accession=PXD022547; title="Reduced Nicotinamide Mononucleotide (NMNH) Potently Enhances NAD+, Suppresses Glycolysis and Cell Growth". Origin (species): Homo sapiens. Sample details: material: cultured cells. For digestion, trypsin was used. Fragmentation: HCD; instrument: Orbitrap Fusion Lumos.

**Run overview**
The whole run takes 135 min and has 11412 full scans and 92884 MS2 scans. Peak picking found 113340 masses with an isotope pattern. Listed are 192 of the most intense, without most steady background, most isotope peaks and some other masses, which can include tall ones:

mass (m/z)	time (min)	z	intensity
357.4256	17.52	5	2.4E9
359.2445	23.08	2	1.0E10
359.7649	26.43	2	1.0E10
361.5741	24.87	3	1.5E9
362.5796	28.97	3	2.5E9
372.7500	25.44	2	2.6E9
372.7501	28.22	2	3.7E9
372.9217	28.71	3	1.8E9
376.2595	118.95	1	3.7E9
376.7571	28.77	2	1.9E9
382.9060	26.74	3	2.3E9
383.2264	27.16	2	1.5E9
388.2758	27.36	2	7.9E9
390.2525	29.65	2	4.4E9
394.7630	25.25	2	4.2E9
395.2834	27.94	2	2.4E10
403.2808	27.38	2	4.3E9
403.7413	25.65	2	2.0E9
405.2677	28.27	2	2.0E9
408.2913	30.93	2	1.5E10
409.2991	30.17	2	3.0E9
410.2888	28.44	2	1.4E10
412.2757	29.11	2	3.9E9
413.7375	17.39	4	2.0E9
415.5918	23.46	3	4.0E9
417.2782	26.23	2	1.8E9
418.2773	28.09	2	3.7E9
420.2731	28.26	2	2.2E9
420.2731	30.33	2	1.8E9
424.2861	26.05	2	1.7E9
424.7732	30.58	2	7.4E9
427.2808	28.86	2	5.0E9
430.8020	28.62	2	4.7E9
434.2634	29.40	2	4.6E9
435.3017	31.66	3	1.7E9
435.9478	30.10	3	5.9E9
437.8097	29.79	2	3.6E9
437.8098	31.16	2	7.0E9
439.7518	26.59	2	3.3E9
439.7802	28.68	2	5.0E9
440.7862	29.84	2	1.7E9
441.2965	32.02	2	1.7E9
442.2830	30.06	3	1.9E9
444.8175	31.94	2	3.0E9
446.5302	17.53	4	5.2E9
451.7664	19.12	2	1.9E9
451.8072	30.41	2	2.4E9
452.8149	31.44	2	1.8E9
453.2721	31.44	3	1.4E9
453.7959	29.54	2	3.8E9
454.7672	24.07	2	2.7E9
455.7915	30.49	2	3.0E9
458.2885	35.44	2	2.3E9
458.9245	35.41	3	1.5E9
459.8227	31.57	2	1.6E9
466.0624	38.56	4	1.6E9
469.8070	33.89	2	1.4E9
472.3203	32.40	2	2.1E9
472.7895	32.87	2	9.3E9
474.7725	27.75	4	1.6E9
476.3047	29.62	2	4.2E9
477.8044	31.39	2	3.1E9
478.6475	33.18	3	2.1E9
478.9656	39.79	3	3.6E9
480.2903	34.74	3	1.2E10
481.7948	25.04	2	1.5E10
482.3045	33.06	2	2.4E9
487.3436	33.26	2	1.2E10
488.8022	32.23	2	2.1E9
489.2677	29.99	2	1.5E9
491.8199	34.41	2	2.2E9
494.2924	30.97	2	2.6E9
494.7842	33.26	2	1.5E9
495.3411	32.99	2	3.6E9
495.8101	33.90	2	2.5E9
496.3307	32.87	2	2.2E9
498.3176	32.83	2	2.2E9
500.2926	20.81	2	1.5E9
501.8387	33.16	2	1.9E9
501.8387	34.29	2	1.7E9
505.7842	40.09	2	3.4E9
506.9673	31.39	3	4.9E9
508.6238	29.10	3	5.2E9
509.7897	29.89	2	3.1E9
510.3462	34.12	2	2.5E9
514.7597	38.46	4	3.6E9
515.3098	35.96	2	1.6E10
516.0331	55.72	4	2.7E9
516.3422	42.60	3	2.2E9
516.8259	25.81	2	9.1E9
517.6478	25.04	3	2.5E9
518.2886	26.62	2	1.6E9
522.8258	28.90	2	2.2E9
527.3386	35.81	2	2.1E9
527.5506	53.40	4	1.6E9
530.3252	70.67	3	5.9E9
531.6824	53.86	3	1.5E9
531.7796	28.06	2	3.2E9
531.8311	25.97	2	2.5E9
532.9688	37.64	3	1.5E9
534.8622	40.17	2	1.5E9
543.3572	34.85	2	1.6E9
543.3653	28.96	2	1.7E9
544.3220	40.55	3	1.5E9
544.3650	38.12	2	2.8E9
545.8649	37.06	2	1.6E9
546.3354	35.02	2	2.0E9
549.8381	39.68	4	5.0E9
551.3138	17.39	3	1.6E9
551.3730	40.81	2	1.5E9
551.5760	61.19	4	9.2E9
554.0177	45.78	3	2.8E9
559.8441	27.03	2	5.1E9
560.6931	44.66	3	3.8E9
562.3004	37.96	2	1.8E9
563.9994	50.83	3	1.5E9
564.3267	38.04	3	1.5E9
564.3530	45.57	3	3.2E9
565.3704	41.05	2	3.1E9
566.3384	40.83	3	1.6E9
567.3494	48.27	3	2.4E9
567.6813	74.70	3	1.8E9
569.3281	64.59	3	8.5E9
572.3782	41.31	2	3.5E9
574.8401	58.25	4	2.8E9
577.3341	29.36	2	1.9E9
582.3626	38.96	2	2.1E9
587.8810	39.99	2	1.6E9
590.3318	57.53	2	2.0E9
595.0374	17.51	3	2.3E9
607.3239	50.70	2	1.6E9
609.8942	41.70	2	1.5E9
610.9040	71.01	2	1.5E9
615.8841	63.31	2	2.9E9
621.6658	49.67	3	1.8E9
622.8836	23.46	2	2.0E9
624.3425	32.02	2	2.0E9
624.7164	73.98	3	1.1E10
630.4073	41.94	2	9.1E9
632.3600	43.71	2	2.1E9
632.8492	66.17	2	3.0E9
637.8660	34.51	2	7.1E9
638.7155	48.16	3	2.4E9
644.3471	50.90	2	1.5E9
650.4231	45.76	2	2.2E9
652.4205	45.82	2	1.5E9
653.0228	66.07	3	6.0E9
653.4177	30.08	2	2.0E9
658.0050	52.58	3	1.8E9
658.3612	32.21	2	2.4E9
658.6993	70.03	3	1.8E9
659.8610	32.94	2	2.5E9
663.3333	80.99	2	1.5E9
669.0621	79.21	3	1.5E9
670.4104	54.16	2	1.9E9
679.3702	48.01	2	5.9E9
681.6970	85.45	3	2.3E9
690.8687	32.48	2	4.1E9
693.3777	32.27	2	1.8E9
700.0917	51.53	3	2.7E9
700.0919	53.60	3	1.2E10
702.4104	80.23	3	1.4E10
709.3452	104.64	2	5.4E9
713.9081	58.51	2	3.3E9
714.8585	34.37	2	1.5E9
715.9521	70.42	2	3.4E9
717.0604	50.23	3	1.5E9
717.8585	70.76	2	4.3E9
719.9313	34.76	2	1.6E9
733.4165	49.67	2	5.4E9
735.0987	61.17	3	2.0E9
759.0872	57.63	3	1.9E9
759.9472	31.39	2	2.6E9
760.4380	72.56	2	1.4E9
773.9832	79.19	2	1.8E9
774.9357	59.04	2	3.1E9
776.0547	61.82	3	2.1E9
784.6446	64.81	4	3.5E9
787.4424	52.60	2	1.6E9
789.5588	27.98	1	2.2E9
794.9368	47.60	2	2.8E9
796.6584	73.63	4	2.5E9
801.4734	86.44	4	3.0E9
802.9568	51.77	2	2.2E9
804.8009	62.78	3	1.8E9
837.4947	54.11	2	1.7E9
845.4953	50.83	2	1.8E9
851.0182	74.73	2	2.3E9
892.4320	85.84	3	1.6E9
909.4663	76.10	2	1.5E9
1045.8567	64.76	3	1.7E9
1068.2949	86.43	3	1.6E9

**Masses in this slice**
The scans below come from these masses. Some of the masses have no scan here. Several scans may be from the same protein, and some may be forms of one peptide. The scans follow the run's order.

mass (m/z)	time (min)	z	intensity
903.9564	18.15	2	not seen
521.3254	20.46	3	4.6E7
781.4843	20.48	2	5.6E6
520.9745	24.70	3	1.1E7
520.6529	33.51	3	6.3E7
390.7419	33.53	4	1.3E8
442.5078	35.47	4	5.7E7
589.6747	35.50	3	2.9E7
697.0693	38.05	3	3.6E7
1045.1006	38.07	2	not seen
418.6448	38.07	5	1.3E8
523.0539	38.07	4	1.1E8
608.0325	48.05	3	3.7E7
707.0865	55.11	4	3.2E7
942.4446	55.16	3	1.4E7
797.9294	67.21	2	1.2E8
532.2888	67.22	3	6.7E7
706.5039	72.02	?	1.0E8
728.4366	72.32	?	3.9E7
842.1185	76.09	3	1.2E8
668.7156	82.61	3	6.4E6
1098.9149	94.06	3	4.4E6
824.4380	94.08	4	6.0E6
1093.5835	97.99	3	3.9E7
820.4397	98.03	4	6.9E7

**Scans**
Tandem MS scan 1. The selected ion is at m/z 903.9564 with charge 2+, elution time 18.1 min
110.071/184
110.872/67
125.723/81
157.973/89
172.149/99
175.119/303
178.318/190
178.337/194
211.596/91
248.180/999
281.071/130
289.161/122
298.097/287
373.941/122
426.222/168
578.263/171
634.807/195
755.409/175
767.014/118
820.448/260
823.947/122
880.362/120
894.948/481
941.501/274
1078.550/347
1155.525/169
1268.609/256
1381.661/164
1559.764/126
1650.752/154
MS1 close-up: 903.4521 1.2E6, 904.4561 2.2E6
Labelled peaks:
110.071: imm H
175.119: y1
289.161: y2
426.222: y3
578.263: b8 2+
634.807: b9 2+
894.948: parent-H2O 2+
941.501: y8
1078.550: y9
1155.525: b8
1268.609: b9
Best match: [TMT6plex]-C[Carbamidomethyl]HTTHSMALIHNR
P(correct): 99%

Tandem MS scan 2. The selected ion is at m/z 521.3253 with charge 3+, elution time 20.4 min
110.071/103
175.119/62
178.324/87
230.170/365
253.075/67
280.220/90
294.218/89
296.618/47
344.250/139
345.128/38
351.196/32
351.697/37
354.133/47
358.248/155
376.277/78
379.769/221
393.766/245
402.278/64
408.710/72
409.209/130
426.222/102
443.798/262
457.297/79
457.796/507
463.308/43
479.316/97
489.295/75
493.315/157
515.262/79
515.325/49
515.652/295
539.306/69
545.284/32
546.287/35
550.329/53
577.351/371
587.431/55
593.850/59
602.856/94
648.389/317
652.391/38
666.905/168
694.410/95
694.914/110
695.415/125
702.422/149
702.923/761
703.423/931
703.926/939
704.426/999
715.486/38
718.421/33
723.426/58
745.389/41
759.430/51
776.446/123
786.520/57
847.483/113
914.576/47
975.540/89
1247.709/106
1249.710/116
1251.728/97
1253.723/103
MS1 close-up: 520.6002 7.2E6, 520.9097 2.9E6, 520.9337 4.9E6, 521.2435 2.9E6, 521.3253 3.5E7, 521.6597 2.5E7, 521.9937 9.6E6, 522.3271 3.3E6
Labelled peaks:
230.170: cleaved tag
294.218: b1 2+
358.248: b2 2+
376.277: y1
393.766: b3 2+
457.796: b4 2+
463.308: y2
493.315: b5 2+
515.325: parent-H2O 3+
515.652: parent-NH3 3+
550.329: b7 2+
577.351: y4
587.431: b1
593.850: b8 2+
648.389: y5
715.486: b2
776.446: y6
786.520: b3
847.483: y7
914.576: b4
975.540: y8
Best match: [TMT6plex]-K[TMT6plex]QAQAGGSK[TMT6plex]
P(correct): 99%

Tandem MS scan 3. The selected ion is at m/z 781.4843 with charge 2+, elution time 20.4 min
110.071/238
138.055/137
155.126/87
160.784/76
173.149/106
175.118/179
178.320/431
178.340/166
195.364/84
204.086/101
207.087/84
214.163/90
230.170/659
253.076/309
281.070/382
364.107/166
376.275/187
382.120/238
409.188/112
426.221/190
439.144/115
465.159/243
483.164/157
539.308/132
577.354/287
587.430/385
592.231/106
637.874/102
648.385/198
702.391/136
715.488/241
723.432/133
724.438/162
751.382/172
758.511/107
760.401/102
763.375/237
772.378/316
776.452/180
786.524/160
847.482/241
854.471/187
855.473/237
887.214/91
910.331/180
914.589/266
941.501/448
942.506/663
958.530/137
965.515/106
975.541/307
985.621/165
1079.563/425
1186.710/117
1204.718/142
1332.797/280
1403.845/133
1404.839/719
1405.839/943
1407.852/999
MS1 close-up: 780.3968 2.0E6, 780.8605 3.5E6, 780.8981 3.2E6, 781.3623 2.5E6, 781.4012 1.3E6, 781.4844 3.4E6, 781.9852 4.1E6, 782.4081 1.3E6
Same neutral mass as scan 2, in a different charge state and at about the same time. The peaks in common include scan 2's b3, b4, y1, y4, y5, y6, y7 and y8.
Labelled peaks:
230.170: cleaved tag
376.275: y1
577.354: y4
587.430: b1
648.385: y5
715.488: b2
776.452: y6
786.524: b3
847.482: y7
914.589: b4
958.530: y8-NH3
975.541: y8
985.621: b5
1186.710: b8
Best match: [TMT6plex]-K[TMT6plex]QAQAGGSK[TMT6plex]
P(correct): 99%

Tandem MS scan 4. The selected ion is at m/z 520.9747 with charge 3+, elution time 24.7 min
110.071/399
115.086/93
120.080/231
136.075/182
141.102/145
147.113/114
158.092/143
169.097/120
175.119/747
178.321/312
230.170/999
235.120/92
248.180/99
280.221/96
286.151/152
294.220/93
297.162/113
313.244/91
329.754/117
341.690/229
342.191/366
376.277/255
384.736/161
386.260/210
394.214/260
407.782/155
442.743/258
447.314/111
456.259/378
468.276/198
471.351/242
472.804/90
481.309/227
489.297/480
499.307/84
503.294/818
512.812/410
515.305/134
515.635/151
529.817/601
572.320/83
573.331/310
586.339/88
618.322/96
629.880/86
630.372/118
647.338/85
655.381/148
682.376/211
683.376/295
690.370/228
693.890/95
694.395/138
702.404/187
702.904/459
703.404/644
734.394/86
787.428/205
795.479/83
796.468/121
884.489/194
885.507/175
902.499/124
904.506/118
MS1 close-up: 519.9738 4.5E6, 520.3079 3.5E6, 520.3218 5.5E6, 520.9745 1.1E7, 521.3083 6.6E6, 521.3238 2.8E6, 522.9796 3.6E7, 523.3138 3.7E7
Labelled peaks:
158.092: y1-NH3
175.119: y1
230.170: cleaved tag
286.151: y2-NH3
294.220: b1 2+
407.782: b3 2+
503.294: y4
515.305: parent-NH3 3+
529.817: b5 2+
573.331: b6 2+
618.322: y5
629.880: b7 2+
693.890: b8 2+
694.395: b8 2+ isotope
Best match: [TMT6plex]-K[TMT6plex]VQEN[Deamidated]SIQR
P(correct): 99%

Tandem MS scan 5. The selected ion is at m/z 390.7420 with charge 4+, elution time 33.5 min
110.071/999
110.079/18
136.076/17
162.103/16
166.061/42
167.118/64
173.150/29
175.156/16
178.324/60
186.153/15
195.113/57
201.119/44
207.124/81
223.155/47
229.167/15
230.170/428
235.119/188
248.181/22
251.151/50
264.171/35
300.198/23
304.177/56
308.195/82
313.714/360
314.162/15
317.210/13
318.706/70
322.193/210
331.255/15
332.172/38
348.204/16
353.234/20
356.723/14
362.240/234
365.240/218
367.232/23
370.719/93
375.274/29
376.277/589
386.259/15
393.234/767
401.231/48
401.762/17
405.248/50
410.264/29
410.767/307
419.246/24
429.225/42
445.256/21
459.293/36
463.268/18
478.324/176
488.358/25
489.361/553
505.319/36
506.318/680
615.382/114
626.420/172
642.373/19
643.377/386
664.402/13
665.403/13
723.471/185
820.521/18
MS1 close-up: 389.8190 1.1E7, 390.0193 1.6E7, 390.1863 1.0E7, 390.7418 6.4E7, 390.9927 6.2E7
Labelled peaks:
110.071: imm H
136.076: imm Y
167.118: internal PP-CO
195.113: internal PP
207.124: internal HP-CO
223.155: internal LH-CO
230.170: cleaved tag
235.119: internal HP
251.151: internal LH
313.714: y3 2+
322.193: b3 2+
332.172: internal HPP
348.204: internal LHP
362.240: y4 2+
365.240: a1
370.719: b4 2+
376.277: y1
393.234: b1
410.767: y5 2+
419.246: b5 2+
429.225: internal HPPP
445.256: internal LHPP
459.293: y6 2+
478.324: a2
489.361: y2
506.318: b2
615.382: a3
626.420: y3
643.377: b3
723.471: y4
820.521: y5
Best match: [TMT6plex]-YLHPPPHLK[TMT6plex]
P(correct): 99%

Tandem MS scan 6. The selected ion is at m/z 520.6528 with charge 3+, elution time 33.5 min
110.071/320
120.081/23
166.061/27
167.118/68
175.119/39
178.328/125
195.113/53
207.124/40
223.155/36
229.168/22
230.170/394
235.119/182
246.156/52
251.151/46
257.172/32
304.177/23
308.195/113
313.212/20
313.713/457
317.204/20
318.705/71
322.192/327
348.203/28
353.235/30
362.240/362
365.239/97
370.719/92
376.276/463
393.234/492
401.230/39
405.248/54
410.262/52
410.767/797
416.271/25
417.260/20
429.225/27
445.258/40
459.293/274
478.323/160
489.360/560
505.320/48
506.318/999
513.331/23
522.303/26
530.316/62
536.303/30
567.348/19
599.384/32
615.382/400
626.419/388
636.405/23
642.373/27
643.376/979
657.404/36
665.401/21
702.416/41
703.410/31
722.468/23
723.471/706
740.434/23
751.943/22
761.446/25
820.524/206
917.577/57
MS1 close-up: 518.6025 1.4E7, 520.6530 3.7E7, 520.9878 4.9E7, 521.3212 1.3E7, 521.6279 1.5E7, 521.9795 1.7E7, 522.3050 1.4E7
The same neutral mass as scan 5, at another charge and at about the same time. Shared peaks include that scan's y2, y3, y3 2+, y4, y4 2+, y5, y5 2+ and y6 2+.
Labelled peaks:
110.071: imm H
167.118: internal PP-CO
195.113: internal PP
207.124: internal HP-CO
223.155: internal LH-CO
230.170: cleaved tag
235.119: internal HP
251.151: internal LH
313.713: y3 2+
322.192: b3 2+
348.203: internal LHP
362.240: y4 2+
365.239: a1
370.719: b4 2+
376.276: y1
393.234: b1
410.767: y5 2+
429.225: internal HPPP
445.258: internal LHPP
459.293: y6 2+
478.323: a2
489.360: y2
506.318: b2
536.303: b7 2+
615.382: a3
626.419: y3
643.376: b3
723.471: y4
740.434: b4
820.524: y5
917.577: y6
Best match: [TMT6plex]-YLHPPPHLK[TMT6plex]
P(correct): 99%

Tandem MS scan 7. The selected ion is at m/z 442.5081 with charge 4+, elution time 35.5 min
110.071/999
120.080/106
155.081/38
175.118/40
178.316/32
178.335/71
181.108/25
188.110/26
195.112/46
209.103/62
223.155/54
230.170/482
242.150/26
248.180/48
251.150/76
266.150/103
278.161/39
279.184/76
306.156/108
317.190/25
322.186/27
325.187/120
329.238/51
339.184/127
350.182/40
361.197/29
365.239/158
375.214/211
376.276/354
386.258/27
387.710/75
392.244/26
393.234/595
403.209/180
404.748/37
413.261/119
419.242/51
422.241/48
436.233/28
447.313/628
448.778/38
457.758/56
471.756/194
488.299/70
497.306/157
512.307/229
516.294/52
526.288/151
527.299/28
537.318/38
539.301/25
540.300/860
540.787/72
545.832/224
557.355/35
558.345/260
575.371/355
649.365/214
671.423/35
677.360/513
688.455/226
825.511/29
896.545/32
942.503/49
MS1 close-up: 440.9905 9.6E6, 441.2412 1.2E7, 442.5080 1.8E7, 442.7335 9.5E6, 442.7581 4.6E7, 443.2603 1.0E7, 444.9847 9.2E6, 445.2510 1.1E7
Labelled peaks:
110.071: imm H
120.080: imm F
181.108: internal AH-CO
195.112: internal PP
209.103: internal AH
223.155: internal HL-CO
230.170: cleaved tag
242.150: internal LQ
251.150: internal HL
266.150: internal PPA
306.156: internal PAH
322.186: internal AHL
339.184: b3 2+
365.239: a1
376.276: y1
387.710: b4 2+
393.234: b1
403.209: internal HPPA
404.748: y5-NH3 2+
413.261: y5 2+
419.242: internal PAHL
436.233: b5 2+
447.313: y2
448.778: y6 2+
471.756: b6 2+
497.306: y7 2+
512.307: a2
516.294: internal PPAHL
537.318: y8-NH3 2+
540.300: b2
545.832: y8 2+
558.345: y3-NH3
575.371: y3
649.365: a3
671.423: y4-NH3
677.360: b3
688.455: y4
825.511: y5
896.545: y6
942.503: b6
Best match: [TMT6plex]-YFHPPAHLQAK[TMT6plex]
P(correct): 99%

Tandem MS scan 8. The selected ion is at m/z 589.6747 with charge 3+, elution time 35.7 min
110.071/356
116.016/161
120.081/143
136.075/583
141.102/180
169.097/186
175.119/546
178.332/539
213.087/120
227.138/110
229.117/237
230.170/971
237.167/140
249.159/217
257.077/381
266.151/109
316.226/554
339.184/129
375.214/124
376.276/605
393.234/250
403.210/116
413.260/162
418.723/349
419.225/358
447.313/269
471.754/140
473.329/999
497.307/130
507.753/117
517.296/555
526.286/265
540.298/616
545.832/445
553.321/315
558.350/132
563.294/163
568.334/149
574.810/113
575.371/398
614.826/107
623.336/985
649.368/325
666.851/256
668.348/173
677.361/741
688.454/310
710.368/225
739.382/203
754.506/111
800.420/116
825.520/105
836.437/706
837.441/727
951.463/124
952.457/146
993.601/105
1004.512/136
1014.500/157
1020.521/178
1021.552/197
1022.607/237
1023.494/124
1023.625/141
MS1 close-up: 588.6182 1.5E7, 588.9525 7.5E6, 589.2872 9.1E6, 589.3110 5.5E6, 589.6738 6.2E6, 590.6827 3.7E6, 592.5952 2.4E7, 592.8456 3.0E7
Same neutral mass as scan 7, in a different charge state and at about the same time. Recurring here: scan 7's y1, y2, y3, y4, y5, y5 2+, y7 2+ and y8 2+.
Labelled peaks:
110.071: imm H
120.081: imm F
136.075: imm Y
230.170: cleaved tag
266.151: internal PPA
339.184: b3 2+
376.276: y1
393.234: b1
403.210: internal HPPA
413.260: y5 2+
447.313: y2
471.754: b6 2+
497.307: y7 2+
540.298: b2
545.832: y8 2+
558.350: y3-NH3
575.371: y3
649.368: a3
677.361: b3
688.454: y4
825.520: y5
993.601: y7
Best match: [TMT6plex]-YFHPPAHLQAK[TMT6plex]
P(correct): 99%

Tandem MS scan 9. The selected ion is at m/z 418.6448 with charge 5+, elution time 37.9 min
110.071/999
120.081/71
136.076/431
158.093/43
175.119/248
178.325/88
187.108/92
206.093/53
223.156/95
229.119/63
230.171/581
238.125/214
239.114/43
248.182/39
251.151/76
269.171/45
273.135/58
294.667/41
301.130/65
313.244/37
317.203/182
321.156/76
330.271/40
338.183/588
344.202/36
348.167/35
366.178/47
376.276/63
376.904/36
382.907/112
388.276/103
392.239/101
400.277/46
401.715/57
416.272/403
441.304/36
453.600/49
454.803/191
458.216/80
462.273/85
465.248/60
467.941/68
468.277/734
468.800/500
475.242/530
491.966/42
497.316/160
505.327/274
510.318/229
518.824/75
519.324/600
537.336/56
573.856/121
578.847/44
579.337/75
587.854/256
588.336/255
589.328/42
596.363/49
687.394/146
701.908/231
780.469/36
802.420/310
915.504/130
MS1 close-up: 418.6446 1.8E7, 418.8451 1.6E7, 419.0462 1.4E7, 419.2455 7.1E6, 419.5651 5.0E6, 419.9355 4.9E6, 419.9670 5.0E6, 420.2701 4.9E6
Labelled peaks:
110.071: imm H
136.076: imm Y
158.093: y1-NH3
175.119: y1
223.156: internal HI-CO
229.119: internal ID
230.171: cleaved tag
238.125: y3 2+
239.114: internal TH
251.151: internal HI
273.135: internal HY-CO
294.667: y4 2+
301.130: internal HY
317.203: b1
321.156: y2-NH3
338.183: y2
344.202: y5 2+
366.178: internal HID
388.276: a2
392.239: b6 3+
401.715: y6 2+
416.272: b2
458.216: y3-NH3
465.248: internal HIDV
468.277: b8 3+
468.800: b4 2+
475.242: y3
510.318: b5-H2O 2+
519.324: b5 2+
578.847: b6-H2O 2+
579.337: b3
587.854: b6 2+
687.394: y5
701.908: b8 2+
802.420: y6
915.504: y7
Best match: [TMT6plex]-SVYK[TMT6plex]THIDVIHYR
P(correct): 99%

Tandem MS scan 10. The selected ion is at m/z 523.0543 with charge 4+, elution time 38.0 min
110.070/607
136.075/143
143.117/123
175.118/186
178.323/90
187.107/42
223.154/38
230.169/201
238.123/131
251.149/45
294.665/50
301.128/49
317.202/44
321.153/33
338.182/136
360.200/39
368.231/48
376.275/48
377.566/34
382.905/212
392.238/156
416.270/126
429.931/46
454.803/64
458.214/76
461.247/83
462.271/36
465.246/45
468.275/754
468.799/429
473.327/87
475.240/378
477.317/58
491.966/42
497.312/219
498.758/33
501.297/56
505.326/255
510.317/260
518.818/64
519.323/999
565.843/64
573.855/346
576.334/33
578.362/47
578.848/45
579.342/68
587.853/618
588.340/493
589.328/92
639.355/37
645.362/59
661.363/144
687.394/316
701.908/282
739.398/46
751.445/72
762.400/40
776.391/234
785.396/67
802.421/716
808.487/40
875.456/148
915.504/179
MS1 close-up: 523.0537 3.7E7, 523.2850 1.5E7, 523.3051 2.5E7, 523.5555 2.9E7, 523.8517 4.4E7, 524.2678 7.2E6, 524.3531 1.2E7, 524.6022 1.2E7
The same neutral mass as scan 9, at another charge and at about the same time. Shared peaks include that scan's y1, y2, y3, y3 2+, y4 2+, y5, y6 and y7.
Labelled peaks:
110.070: imm H
136.075: imm Y
175.118: y1
223.154: internal HI-CO
230.169: cleaved tag
238.123: y3 2+
251.149: internal HI
294.665: y4 2+
301.128: internal HY
317.202: b1
321.153: y2-NH3
338.182: y2
392.238: b6 3+
416.270: b2
429.931: b7 3+
458.214: y3-NH3
465.246: internal HIDV
468.275: b8 3+
468.799: b4 2+
475.240: y3
501.297: b9 3+
510.317: b5-H2O 2+
519.323: b5 2+
578.848: b6-H2O 2+
587.853: b6 2+
687.394: y5
701.908: b8 2+
751.445: b9 2+
785.396: y6-NH3
802.421: y6
915.504: y7
Best match: [TMT6plex]-SVYK[TMT6plex]THIDVIHYR
P(correct): 99%

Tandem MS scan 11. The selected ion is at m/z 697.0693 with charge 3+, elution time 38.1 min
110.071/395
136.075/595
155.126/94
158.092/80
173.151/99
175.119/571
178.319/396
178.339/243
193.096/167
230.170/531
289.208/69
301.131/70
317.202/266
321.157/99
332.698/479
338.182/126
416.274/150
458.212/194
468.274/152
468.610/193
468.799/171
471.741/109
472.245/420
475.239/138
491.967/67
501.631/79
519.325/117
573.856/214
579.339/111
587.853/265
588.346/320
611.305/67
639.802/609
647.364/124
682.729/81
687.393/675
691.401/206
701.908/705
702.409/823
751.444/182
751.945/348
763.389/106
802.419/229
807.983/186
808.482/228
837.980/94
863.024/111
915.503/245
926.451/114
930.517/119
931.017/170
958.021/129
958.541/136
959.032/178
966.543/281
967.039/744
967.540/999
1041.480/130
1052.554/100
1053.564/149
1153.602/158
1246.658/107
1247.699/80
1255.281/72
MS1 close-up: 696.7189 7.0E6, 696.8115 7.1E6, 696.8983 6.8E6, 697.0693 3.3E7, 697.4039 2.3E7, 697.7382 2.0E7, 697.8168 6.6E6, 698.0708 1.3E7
The same neutral mass as scan 9, at another charge and at about the same time. The peaks in common include that scan's b6 2+, b8 2+, y1, y2, y3, y5, y6 and y7.
Labelled peaks:
110.071: imm H
136.075: imm Y
158.092: y1-NH3
175.119: y1
230.170: cleaved tag
289.208: a1
317.202: b1
321.157: y2-NH3
338.182: y2
416.274: b2
458.212: y3-NH3
468.799: b4 2+
475.239: y3
519.325: b5 2+
579.339: b3
587.853: b6 2+
687.393: y5
691.401: parent-NH3 3+
701.908: b8 2+
702.409: b8 2+ isotope
751.444: b9 2+
802.419: y6
807.983: b10 2+
808.482: b10 2+ isotope
915.503: y7
1052.554: y8
1153.602: y9
Best match: [TMT6plex]-SVYK[TMT6plex]THIDVIHYR
P(correct): 99%

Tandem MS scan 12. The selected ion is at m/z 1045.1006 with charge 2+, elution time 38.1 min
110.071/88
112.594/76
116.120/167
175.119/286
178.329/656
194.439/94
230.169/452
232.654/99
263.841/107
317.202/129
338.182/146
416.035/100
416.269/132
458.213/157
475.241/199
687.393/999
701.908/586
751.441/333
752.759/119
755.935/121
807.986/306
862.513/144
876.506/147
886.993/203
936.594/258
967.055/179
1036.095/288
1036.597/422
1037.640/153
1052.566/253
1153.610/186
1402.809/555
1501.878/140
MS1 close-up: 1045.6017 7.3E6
The same neutral mass as scan 11, in a different charge state and at about the same time. Recurring here: that scan's b9 2+, b10 2+, y1, y2, y3, y5, y8 and y9.
Labelled peaks:
110.071: imm H
175.119: y1
230.169: cleaved tag
317.202: b1
338.182: y2
416.269: b2
458.213: y3-NH3
475.241: y3
687.393: y5
701.908: b8 2+
751.441: b9 2+
755.935: y10 2+
807.986: b10 2+
876.506: b11 2+
936.594: b4
1036.095: parent-H2O 2+
1036.597: parent-NH3 2+
1037.640: b5
1052.566: y8
1153.610: y9
1402.809: b8
1501.878: b9
Best match: [TMT6plex]-SVYK[TMT6plex]THIDVIHYR
P(correct): 99%

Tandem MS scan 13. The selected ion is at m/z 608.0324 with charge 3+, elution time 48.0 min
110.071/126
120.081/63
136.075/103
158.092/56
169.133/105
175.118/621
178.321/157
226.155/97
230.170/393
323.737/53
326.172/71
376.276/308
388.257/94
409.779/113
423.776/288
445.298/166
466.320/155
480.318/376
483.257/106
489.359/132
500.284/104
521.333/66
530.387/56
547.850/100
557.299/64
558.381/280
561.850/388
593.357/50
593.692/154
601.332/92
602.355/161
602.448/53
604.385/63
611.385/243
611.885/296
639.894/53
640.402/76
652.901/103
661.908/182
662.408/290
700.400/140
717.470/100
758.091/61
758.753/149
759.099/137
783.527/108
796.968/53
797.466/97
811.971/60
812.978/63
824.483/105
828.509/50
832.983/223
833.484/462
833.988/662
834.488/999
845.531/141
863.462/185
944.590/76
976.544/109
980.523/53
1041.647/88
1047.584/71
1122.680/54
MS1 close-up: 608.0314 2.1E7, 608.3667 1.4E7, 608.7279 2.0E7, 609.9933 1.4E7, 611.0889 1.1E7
Labelled peaks:
136.075: imm Y
158.092: y1-NH3
175.118: y1
230.170: cleaved tag
326.172: internal PLD
388.257: b3 2+
423.776: b4 2+
480.318: b5 2+
483.257: y4-NH3
500.284: y4
561.850: b6 2+
601.332: y5
602.355: parent-NH3 3+
611.385: b7 2+
611.885: b7 2+ isotope
652.901: b8-H2O 2+
661.908: b8 2+
662.408: b8 2+ isotope
700.400: y6
824.483: b11 2+
863.462: y7
976.544: y8
1047.584: y9
Best match: [TMT6plex]-SK[TMT6plex]TALYVTPLDR
P(correct): 99%

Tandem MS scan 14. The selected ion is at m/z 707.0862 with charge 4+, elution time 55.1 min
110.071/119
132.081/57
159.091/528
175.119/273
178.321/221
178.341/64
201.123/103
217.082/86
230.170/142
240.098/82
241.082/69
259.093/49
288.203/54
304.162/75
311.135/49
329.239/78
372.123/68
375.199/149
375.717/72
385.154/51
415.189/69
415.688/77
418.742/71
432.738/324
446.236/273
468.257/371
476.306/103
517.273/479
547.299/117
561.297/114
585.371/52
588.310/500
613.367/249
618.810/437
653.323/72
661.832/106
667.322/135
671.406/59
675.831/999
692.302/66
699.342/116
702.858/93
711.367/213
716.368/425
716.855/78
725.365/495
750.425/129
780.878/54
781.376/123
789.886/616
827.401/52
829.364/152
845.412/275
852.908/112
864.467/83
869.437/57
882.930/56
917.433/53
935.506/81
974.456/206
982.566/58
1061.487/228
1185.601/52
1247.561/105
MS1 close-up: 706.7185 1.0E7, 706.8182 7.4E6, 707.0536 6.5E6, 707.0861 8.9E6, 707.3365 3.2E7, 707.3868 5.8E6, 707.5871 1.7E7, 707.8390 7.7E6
Labelled peaks:
110.071: imm H
159.091: imm W
175.119: y1
217.082: internal SE
230.170: cleaved tag
241.082: internal EE-H2O
259.093: internal EE
304.162: y2
329.239: b1
375.199: y3
375.717: b4 2+
432.738: b5 2+
446.236: y4
468.257: b6 2+
476.306: b2
517.273: y5
561.297: b7 2+
585.371: a3
588.310: y6
613.367: b3
618.810: b8 2+
667.322: b9-NH3 2+
675.831: b9 2+
699.342: y7-NH3
716.368: y7
716.855: b10-NH3 2+
725.365: b10 2+
750.425: b4
780.878: b11-H2O 2+
781.376: b11-NH3 2+
789.886: b11 2+
827.401: y8-H2O
845.412: y8
864.467: b5
882.930: b12 2+
917.433: b13-H2O 2+
935.506: b6
974.456: y9
1061.487: y10
1247.561: y11
Best match: [TMT6plex]-VFHHNAWDNVEWSEEQAAAAER
P(correct): 99%

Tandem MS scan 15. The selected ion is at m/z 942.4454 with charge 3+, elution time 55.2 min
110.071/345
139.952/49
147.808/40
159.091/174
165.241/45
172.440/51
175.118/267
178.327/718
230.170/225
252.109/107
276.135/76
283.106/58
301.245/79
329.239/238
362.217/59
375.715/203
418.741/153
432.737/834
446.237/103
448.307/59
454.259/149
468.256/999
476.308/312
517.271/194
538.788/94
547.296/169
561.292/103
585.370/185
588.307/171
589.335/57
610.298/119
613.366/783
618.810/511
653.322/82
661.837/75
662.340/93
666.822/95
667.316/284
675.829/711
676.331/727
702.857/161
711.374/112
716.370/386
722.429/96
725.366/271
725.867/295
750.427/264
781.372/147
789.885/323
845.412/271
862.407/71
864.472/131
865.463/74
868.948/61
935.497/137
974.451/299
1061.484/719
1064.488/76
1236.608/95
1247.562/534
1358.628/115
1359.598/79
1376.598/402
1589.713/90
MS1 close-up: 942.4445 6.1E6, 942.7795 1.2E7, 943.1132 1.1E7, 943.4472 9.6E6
The same neutral mass as scan 14, at another charge and at about the same time. Recurring here: that scan's y4, y5, y6, y7, y8, y9, y10 and y11.
Labelled peaks:
110.071: imm H
159.091: imm W
175.118: y1
230.170: cleaved tag
252.109: internal HN
301.245: a1
329.239: b1
375.715: b4 2+
432.737: b5 2+
446.237: y4
448.307: a2
468.256: b6 2+
476.308: b2
517.271: y5
561.292: b7 2+
585.370: a3
588.307: y6
610.298: b8-NH3 2+
613.366: b3
618.810: b8 2+
666.822: b9-H2O 2+
667.316: b9-NH3 2+
675.829: b9 2+
676.331: b9 2+ isotope
716.370: y7
722.429: a4
725.366: b10 2+
725.867: b10 2+ isotope
750.427: b4
781.372: b11-NH3 2+
789.885: b11 2+
845.412: y8
864.472: b5
935.497: b6
974.451: y9
1061.484: y10
1236.608: b8
1247.562: y11
1376.598: y12
1589.713: y14
Best match: [TMT6plex]-VFHHNAWDNVEWSEEQAAAAER
P(correct): 99%

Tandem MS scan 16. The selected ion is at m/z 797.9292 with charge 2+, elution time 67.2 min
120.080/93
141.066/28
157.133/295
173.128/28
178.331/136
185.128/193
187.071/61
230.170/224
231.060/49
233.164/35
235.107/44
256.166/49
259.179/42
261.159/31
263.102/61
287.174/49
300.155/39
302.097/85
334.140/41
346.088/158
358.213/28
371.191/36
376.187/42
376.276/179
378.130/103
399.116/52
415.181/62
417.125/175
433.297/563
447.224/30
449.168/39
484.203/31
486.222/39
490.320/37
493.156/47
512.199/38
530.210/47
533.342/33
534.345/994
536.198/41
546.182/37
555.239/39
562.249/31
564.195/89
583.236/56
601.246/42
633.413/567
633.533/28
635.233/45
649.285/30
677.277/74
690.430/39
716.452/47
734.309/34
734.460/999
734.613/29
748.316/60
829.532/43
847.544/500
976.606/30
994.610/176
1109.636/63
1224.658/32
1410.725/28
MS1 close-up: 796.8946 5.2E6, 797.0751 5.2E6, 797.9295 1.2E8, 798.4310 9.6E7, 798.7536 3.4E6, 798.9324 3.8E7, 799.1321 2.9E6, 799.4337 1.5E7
Labelled peaks:
120.080: imm F
157.133: a2
185.128: b2
187.071: internal AD
230.170: cleaved tag
231.060: internal DD
233.164: internal FL-CO
235.107: internal DF-CO
256.166: b3
261.159: internal FL
263.102: internal DF
300.155: internal LAD
302.097: internal ADD
346.088: internal DDD
371.191: b4
376.187: internal DFL
376.276: y1
378.130: internal DDF
415.181: internal LADD
417.125: internal ADDD
433.297: y2
486.222: b5
493.156: internal DDDF
534.345: y3
583.236: b6-H2O
601.246: b6
633.413: y4
716.452: y5-H2O
734.460: y5
748.316: b7
829.532: y6-H2O
847.544: y6
976.606: y7-H2O
994.610: y7
1109.636: y8
1224.658: y9
1410.725: y11
Best match: ALADDDFLTVTGK[TMT6plex]
P(correct): 99%

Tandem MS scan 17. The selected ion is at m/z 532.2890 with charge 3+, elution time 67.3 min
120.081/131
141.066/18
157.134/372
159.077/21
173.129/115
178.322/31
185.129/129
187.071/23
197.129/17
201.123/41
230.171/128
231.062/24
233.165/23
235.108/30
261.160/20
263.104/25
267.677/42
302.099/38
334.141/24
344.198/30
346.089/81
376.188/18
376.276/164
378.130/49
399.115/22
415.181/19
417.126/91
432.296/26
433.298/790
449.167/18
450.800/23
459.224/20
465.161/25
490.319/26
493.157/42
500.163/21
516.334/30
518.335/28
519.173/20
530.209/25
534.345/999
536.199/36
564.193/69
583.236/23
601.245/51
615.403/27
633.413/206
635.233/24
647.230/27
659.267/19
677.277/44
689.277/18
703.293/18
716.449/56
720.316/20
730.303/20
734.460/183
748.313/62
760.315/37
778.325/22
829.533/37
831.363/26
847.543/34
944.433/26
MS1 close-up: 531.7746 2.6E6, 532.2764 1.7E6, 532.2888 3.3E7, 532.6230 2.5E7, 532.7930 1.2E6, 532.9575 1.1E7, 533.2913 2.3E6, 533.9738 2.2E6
The same neutral mass as scan 16, in a different charge state and at about the same time. Shared peaks include scan 16's b6, b7, y1, y2, y3, y4, y5 and y6.
Labelled peaks:
120.081: imm F
141.066: internal TG-H2O
157.134: a2
159.077: internal TG
173.129: internal TV-CO
185.129: b2
187.071: internal AD
201.123: internal TV
230.171: cleaved tag
231.062: internal DD
233.165: internal FL-CO
235.108: internal DF-CO
261.160: internal FL
263.104: internal DF
267.677: y3 2+
302.099: internal ADD
346.089: internal DDD
376.188: internal DFL
376.276: y1
378.130: internal DDF
415.181: internal LADD
417.126: internal ADDD
433.298: y2
493.157: internal DDDF
516.334: y3-H2O
534.345: y3
583.236: b6-H2O
601.245: b6
615.403: y4-H2O
633.413: y4
716.449: y5-H2O
720.316: a7
730.303: b7-H2O
734.460: y5
748.313: b7
829.533: y6-H2O
847.543: y6
944.433: b9-H2O
Best match: ALADDDFLTVTGK[TMT6plex]
P(correct): 99%

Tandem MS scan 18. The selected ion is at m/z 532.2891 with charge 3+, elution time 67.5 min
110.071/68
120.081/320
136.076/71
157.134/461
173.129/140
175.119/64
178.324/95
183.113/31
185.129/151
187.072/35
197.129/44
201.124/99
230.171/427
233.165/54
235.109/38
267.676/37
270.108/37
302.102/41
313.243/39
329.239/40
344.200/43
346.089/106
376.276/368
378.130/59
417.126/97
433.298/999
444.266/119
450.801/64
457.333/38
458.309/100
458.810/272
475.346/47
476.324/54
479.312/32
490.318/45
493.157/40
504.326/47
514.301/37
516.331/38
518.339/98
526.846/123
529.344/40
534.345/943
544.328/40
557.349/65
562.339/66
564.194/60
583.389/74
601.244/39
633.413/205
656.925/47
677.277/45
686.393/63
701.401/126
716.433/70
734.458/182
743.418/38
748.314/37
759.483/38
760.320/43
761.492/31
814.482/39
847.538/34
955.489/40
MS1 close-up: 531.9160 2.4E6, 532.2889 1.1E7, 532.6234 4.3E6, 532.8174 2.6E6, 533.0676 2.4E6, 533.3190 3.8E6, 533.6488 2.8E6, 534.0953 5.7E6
The same precursor as scan 17 and at about the same time. The peaks in common include scan 17's b7, y1, y2, y3, y3 2+, y4, y5 and y6.
Labelled peaks:
120.081: imm F
157.134: a2
173.129: internal TV-CO
183.113: internal TV-H2O
185.129: b2
187.072: internal AD
201.124: internal TV
230.171: cleaved tag
267.676: y3 2+
346.089: internal DDD
376.276: y1
378.130: internal DDF
417.126: internal ADDD
433.298: y2
493.157: internal DDDF
516.331: y3-H2O
534.345: y3
601.244: b6
633.413: y4
734.458: y5
748.314: b7
847.538: y6
Best match: ALADDDFLTVTGK[TMT6plex]
P(correct): 99%

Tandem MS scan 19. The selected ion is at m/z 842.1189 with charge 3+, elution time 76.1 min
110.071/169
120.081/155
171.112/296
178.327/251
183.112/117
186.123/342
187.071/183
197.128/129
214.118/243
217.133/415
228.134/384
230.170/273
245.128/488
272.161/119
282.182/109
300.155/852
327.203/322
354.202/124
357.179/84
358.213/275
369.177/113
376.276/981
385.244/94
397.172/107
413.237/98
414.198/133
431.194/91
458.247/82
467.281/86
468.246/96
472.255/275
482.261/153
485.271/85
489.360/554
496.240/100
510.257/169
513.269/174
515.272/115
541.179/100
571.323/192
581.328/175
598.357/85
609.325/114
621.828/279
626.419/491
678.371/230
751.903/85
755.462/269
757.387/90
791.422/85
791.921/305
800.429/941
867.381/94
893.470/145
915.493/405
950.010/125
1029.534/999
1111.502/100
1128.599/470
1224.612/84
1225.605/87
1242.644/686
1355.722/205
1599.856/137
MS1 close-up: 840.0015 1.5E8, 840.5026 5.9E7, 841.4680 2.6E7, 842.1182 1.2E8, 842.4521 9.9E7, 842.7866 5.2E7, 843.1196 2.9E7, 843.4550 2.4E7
Labelled peaks:
110.071: imm H
120.081: imm F
171.112: b2
186.123: internal NV-CO
187.071: internal GE
214.118: internal NV
217.133: internal PF-CO
228.134: internal IN
230.170: cleaved tag
245.128: internal PF
272.161: a3
300.155: b3
327.203: internal INV
357.179: internal EIN
358.213: internal PFL
376.276: y1
385.244: a4
413.237: b4
414.198: internal GEIN
431.194: internal GEPF
458.247: y5 2+
472.255: internal PFLN
489.360: y2
510.257: b5-NH3
515.272: y6 2+
541.179: internal NC[Carbamidomethyl]EH
571.323: internal PFLNV
609.325: b6-NH3
621.828: y8 2+
626.419: y3
678.371: y9 2+
751.903: y10 2+
755.462: y4
791.422: y11-H2O 2+
791.921: y11-NH3 2+
800.429: y11 2+
893.470: y13 2+
915.493: y5
950.010: y14 2+
1029.534: y6
1128.599: y7
1225.605: y8-NH3
1242.644: y8
1355.722: y9
1599.856: y11
Best match: LGEINVIGEPFLNVNC[Carbamidomethyl]EHIK[TMT6plex]
P(correct): 99%

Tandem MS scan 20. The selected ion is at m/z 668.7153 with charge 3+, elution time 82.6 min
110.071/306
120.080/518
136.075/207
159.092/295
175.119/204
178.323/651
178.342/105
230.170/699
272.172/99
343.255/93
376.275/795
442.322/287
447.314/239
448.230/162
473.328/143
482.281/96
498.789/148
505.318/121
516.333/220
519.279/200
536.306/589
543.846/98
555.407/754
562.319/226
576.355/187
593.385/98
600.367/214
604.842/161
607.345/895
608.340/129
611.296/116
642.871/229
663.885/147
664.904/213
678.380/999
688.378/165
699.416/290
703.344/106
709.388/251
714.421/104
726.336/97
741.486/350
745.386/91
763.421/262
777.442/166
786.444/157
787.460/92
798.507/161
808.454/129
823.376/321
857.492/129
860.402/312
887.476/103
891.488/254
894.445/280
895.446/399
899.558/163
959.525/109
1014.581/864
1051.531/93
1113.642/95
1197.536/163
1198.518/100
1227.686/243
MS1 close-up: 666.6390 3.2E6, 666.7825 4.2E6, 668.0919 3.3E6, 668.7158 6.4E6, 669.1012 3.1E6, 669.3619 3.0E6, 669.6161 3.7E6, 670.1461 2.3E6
Labelled peaks:
159.092: imm W
230.170: cleaved tag
343.255: b1
376.275: y1
442.322: b2
519.279: y2-NH3
536.306: y2
555.407: b3
607.345: y3
678.380: y4
741.486: b4
777.442: y5
798.507: b5
891.488: y6
899.558: b6
1014.581: b7
1113.642: b8
1227.686: b9
Best match: [TMT6plex]-LVIWGTDVNVAAC[Carbamidomethyl]K[TMT6plex]
P(correct): 99%

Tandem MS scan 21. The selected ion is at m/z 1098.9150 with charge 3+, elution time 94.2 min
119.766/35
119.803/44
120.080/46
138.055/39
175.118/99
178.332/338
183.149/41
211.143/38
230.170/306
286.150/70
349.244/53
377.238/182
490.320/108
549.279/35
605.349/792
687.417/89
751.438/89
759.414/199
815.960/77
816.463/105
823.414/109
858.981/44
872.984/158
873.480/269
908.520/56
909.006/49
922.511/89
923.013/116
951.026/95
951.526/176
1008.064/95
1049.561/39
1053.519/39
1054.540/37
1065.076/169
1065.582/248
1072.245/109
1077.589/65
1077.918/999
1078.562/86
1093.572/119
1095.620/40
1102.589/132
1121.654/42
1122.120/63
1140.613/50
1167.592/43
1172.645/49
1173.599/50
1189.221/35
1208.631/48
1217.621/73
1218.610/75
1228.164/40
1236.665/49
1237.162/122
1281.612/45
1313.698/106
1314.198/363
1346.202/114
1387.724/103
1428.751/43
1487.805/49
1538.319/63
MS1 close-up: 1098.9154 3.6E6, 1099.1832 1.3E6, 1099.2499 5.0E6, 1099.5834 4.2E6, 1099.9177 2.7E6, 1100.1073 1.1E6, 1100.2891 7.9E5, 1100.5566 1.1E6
Labelled peaks:
120.080: imm F
175.118: y1
230.170: cleaved tag
286.150: y2-NH3
349.244: a1
377.238: b1
490.320: b2
549.279: y4-CH4SO
605.349: b3
751.438: b9 2+
759.414: y6-CH4SO
815.960: b10 2+
816.463: b10 2+ isotope
823.414: y6
872.984: b11 2+
873.480: b11 2+ isotope
922.511: b12 2+
923.013: b12 2+ isotope
951.026: b13 2+
951.526: b13 2+ isotope
1053.519: y8
1065.076: b15 2+
1065.582: b15 2+ isotope
1077.589: parent-CH4SO 3+
1102.589: y9-CH4SO
1217.621: y10-CH4SO
1228.164: b18-NH3 2+
1236.665: b18 2+
1237.162: b18 2+ isotope
1281.612: y10
1387.724: y12-CH4SO
Best match: [TMT6plex]-FIDPLAK[TMT6plex]EEENVGIDITEPLYM[Oxidation]QR
P(correct): 99%

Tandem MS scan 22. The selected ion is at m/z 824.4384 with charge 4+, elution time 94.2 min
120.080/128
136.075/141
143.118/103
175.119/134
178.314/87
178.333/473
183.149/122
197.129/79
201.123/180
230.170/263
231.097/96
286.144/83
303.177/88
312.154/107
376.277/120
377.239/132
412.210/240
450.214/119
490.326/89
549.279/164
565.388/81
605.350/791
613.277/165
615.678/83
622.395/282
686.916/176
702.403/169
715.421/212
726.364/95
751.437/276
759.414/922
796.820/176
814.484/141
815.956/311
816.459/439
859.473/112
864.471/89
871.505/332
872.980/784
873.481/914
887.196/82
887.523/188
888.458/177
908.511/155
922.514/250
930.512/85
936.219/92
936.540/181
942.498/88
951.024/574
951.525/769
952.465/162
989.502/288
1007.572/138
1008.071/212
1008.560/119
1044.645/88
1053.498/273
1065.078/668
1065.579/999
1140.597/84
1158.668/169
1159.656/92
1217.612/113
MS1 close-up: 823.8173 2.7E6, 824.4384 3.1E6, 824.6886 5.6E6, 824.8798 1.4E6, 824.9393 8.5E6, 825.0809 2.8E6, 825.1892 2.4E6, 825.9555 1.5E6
The same neutral mass as scan 21, at another charge and at about the same time. The peaks in common include scan 21's b9 2+, b10 2+, b11 2+, b12 2+, b13 2+, b15 2+, y1 and y8.
Labelled peaks:
120.080: imm F
136.075: imm Y
175.119: y1
230.170: cleaved tag
231.097: internal TE
303.177: y2
377.239: b1
412.210: y6 2+
450.214: y3
490.326: b2
549.279: y4-CH4SO
605.350: b3
613.277: y4
622.395: b7 2+
686.916: b8 2+
702.403: b4
726.364: y5
751.437: b9 2+
759.414: y6-CH4SO
815.956: b10 2+
816.459: b10 2+ isotope
864.471: b11-NH3 2+
872.980: b11 2+
873.481: b11 2+ isotope
888.458: y7-CH4SO
922.514: b12 2+
951.024: b13 2+
951.525: b13 2+ isotope
952.465: y7
989.502: y8-CH4SO
1007.572: b14 2+
1008.071: b14 2+ isotope
1053.498: y8
1065.078: b15 2+
1065.579: b15 2+ isotope
1217.612: y10-CH4SO
Best match: [TMT6plex]-FIDPLAK[TMT6plex]EEENVGIDITEPLYM[Oxidation]QR
P(correct): 99%

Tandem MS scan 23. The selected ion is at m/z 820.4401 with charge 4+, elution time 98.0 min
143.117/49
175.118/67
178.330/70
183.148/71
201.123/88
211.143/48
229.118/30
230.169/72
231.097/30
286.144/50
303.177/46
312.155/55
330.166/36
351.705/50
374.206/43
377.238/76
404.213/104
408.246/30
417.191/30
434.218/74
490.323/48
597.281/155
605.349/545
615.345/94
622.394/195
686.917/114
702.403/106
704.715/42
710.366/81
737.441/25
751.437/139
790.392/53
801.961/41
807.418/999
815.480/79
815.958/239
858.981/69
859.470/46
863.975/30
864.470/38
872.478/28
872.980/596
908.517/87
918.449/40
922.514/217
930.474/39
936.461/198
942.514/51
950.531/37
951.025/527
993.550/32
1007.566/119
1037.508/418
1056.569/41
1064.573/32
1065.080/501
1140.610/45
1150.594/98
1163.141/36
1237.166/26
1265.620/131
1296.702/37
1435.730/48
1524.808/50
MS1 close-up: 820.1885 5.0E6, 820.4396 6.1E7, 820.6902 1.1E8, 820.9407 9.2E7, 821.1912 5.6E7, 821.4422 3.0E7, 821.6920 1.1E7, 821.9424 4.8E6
Relative to scan 21, the neutral mass is about 15.99 Da lighter. Shared peaks include that scan's b3, b9 2+, b10 2+, b11 2+, b12 2+, b13 2+, b15 2+ and y1. Moved by the same mass: that scan's y6 to 807.418, y8 to 1037.508, y10 to 1265.620.
Labelled peaks:
175.118: y1
183.148: internal PL-CO
201.123: internal ID-CO
211.143: internal PL
229.118: internal ID
230.169: cleaved tag
231.097: internal TE
303.177: y2
312.155: internal DIT-H2O
330.166: internal DIT
374.206: internal PLY
377.238: b1
404.213: y6 2+
417.191: y3-NH3
434.218: y3
490.323: b2
597.281: y4
605.349: b3
622.394: b7 2+
686.917: b8 2+
702.403: b4
710.366: y5
751.437: b9 2+
790.392: y6-NH3
807.418: y6
815.480: b5
815.958: b10 2+
863.975: b11-H2O 2+
864.470: b11-NH3 2+
872.980: b11 2+
918.449: y7-H2O
922.514: b12 2+
930.474: y22 3+
936.461: y7
942.514: b13-NH3 2+
951.025: b13 2+
1007.566: b14 2+
1037.508: y8
1056.569: b15-NH3 2+
1065.080: b15 2+
1150.594: y9
1163.141: b17-H2O 2+
1265.620: y10
1435.730: y12
Best match: [TMT6plex]-FIDPLAK[TMT6plex]EEENVGIDITEPLYMQR
P(correct): 99%

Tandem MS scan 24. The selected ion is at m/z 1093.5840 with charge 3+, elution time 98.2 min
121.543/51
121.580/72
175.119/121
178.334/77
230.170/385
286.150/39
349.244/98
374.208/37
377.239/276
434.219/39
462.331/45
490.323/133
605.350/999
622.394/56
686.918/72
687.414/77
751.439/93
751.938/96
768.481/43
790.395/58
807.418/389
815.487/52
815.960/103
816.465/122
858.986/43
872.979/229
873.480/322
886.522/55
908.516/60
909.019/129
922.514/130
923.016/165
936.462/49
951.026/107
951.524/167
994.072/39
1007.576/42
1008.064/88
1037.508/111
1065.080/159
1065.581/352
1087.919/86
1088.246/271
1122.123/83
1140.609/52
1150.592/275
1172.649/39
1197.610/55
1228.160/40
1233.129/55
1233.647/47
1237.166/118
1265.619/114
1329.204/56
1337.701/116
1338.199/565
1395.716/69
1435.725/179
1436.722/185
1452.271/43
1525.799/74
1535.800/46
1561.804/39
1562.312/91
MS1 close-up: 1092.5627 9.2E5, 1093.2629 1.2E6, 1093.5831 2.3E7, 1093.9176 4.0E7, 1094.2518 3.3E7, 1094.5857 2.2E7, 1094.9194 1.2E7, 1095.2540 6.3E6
The same neutral mass as scan 23, in a different charge state and at about the same time. Shared peaks include that scan's y1, y3, y6, y7, y8, y9, y10 and y12.
Labelled peaks:
175.119: y1
230.170: cleaved tag
286.150: y2-NH3
349.244: a1
374.208: internal PLY
377.239: b1
434.219: y3
462.331: a2
490.323: b2
605.350: b3
622.394: b7 2+
686.918: b8 2+
687.414: b8 2+ isotope
751.439: b9 2+
751.938: b9 2+ isotope
768.481: internal PLAK[TMT6plex]E
790.395: y6-NH3
807.418: y6
815.487: b5
815.960: b10 2+
816.465: b10 2+ isotope
872.979: b11 2+
873.480: b11 2+ isotope
886.522: b6
922.514: b12 2+
923.016: b12 2+ isotope
936.462: y7
951.026: b13 2+
951.524: b13 2+ isotope
1007.576: b14 2+
1037.508: y8
1065.080: b15 2+
1065.581: b15 2+ isotope
1150.592: y9
1228.160: b18-NH3 2+
1265.619: y10
1337.701: y21 2+
1435.725: y12
1436.722: y12 isotope
Best match: [TMT6plex]-FIDPLAK[TMT6plex]EEENVGIDITEPLYMQR
P(correct): 99%

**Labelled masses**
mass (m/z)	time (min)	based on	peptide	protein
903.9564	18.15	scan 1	[TMT6plex]-C[Carbamidomethyl]HTTHSMALIHNR	MCM4
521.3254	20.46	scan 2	[TMT6plex]-K[TMT6plex]QAQAGGSK[TMT6plex]	ZC3H15
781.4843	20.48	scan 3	[TMT6plex]-K[TMT6plex]QAQAGGSK[TMT6plex]	ZC3H15
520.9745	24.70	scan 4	[TMT6plex]-K[TMT6plex]VQEN[Deamidated]SIQR	METTL2A (or a close relative)
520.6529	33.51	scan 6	[TMT6plex]-YLHPPPHLK[TMT6plex]	MBNL1 (or a close relative)
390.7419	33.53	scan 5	[TMT6plex]-YLHPPPHLK[TMT6plex]	MBNL1 (or a close relative)
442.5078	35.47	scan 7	[TMT6plex]-YFHPPAHLQAK[TMT6plex]	MBNL1 (or a close relative)
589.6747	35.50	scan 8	[TMT6plex]-YFHPPAHLQAK[TMT6plex]	MBNL1 (or a close relative)
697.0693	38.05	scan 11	[TMT6plex]-SVYK[TMT6plex]THIDVIHYR	MCM4
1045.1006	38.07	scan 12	[TMT6plex]-SVYK[TMT6plex]THIDVIHYR	MCM4
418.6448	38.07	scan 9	[TMT6plex]-SVYK[TMT6plex]THIDVIHYR	MCM4
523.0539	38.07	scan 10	[TMT6plex]-SVYK[TMT6plex]THIDVIHYR	MCM4
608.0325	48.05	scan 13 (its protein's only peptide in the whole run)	[TMT6plex]-SK[TMT6plex]TALYVTPLDR	CGGBP1 (rests on one peptide)
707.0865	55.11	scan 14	[TMT6plex]-VFHHNAWDNVEWSEEQAAAAER	METTL2A (or a close relative)
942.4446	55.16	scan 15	[TMT6plex]-VFHHNAWDNVEWSEEQAAAAER	METTL2A (or a close relative)
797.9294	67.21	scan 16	ALADDDFLTVTGK[TMT6plex]	MCM4
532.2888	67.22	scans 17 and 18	ALADDDFLTVTGK[TMT6plex]	MCM4
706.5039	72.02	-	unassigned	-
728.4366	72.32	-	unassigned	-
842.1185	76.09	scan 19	LGEINVIGEPFLNVNC[Carbamidomethyl]EHIK[TMT6plex]	MCM4
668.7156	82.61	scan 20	[TMT6plex]-LVIWGTDVNVAAC[Carbamidomethyl]K[TMT6plex]	MCM4
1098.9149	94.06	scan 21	[TMT6plex]-FIDPLAK[TMT6plex]EEENVGIDITEPLYM[Oxidation]QR	MCM4
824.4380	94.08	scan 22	[TMT6plex]-FIDPLAK[TMT6plex]EEENVGIDITEPLYM[Oxidation]QR	MCM4
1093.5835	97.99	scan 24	[TMT6plex]-FIDPLAK[TMT6plex]EEENVGIDITEPLYMQR	MCM4
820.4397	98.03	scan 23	[TMT6plex]-FIDPLAK[TMT6plex]EEENVGIDITEPLYMQR	MCM4

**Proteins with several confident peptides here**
- Scans 1, 9, 10, 11, 12, 16, 17, 18, 19, 20, 21, 22, 23 and 24: 6 peptides of DNA replication licensing factor MCM4 (MCM4, P33991). These scans cover residues 150-163, 173-216, 331-343, 410-422 and 846-858 of its 863 residues.
- Scans 4, 14 and 15: 2 peptides of tRNA N(3)-cytidine methyltransferase METTL2A (METTL2A, Q96IZ6). These scans cover residues 31-61 of its 378 residues. Each could also come from a close relative.
- Scans 5, 6, 7 and 8: 2 peptides of Muscleblind-like protein 1 (MBNL1, Q9NR56). These scans cover residues 68-76 and 236-246 of its 388 residues. Each could also come from a close relative.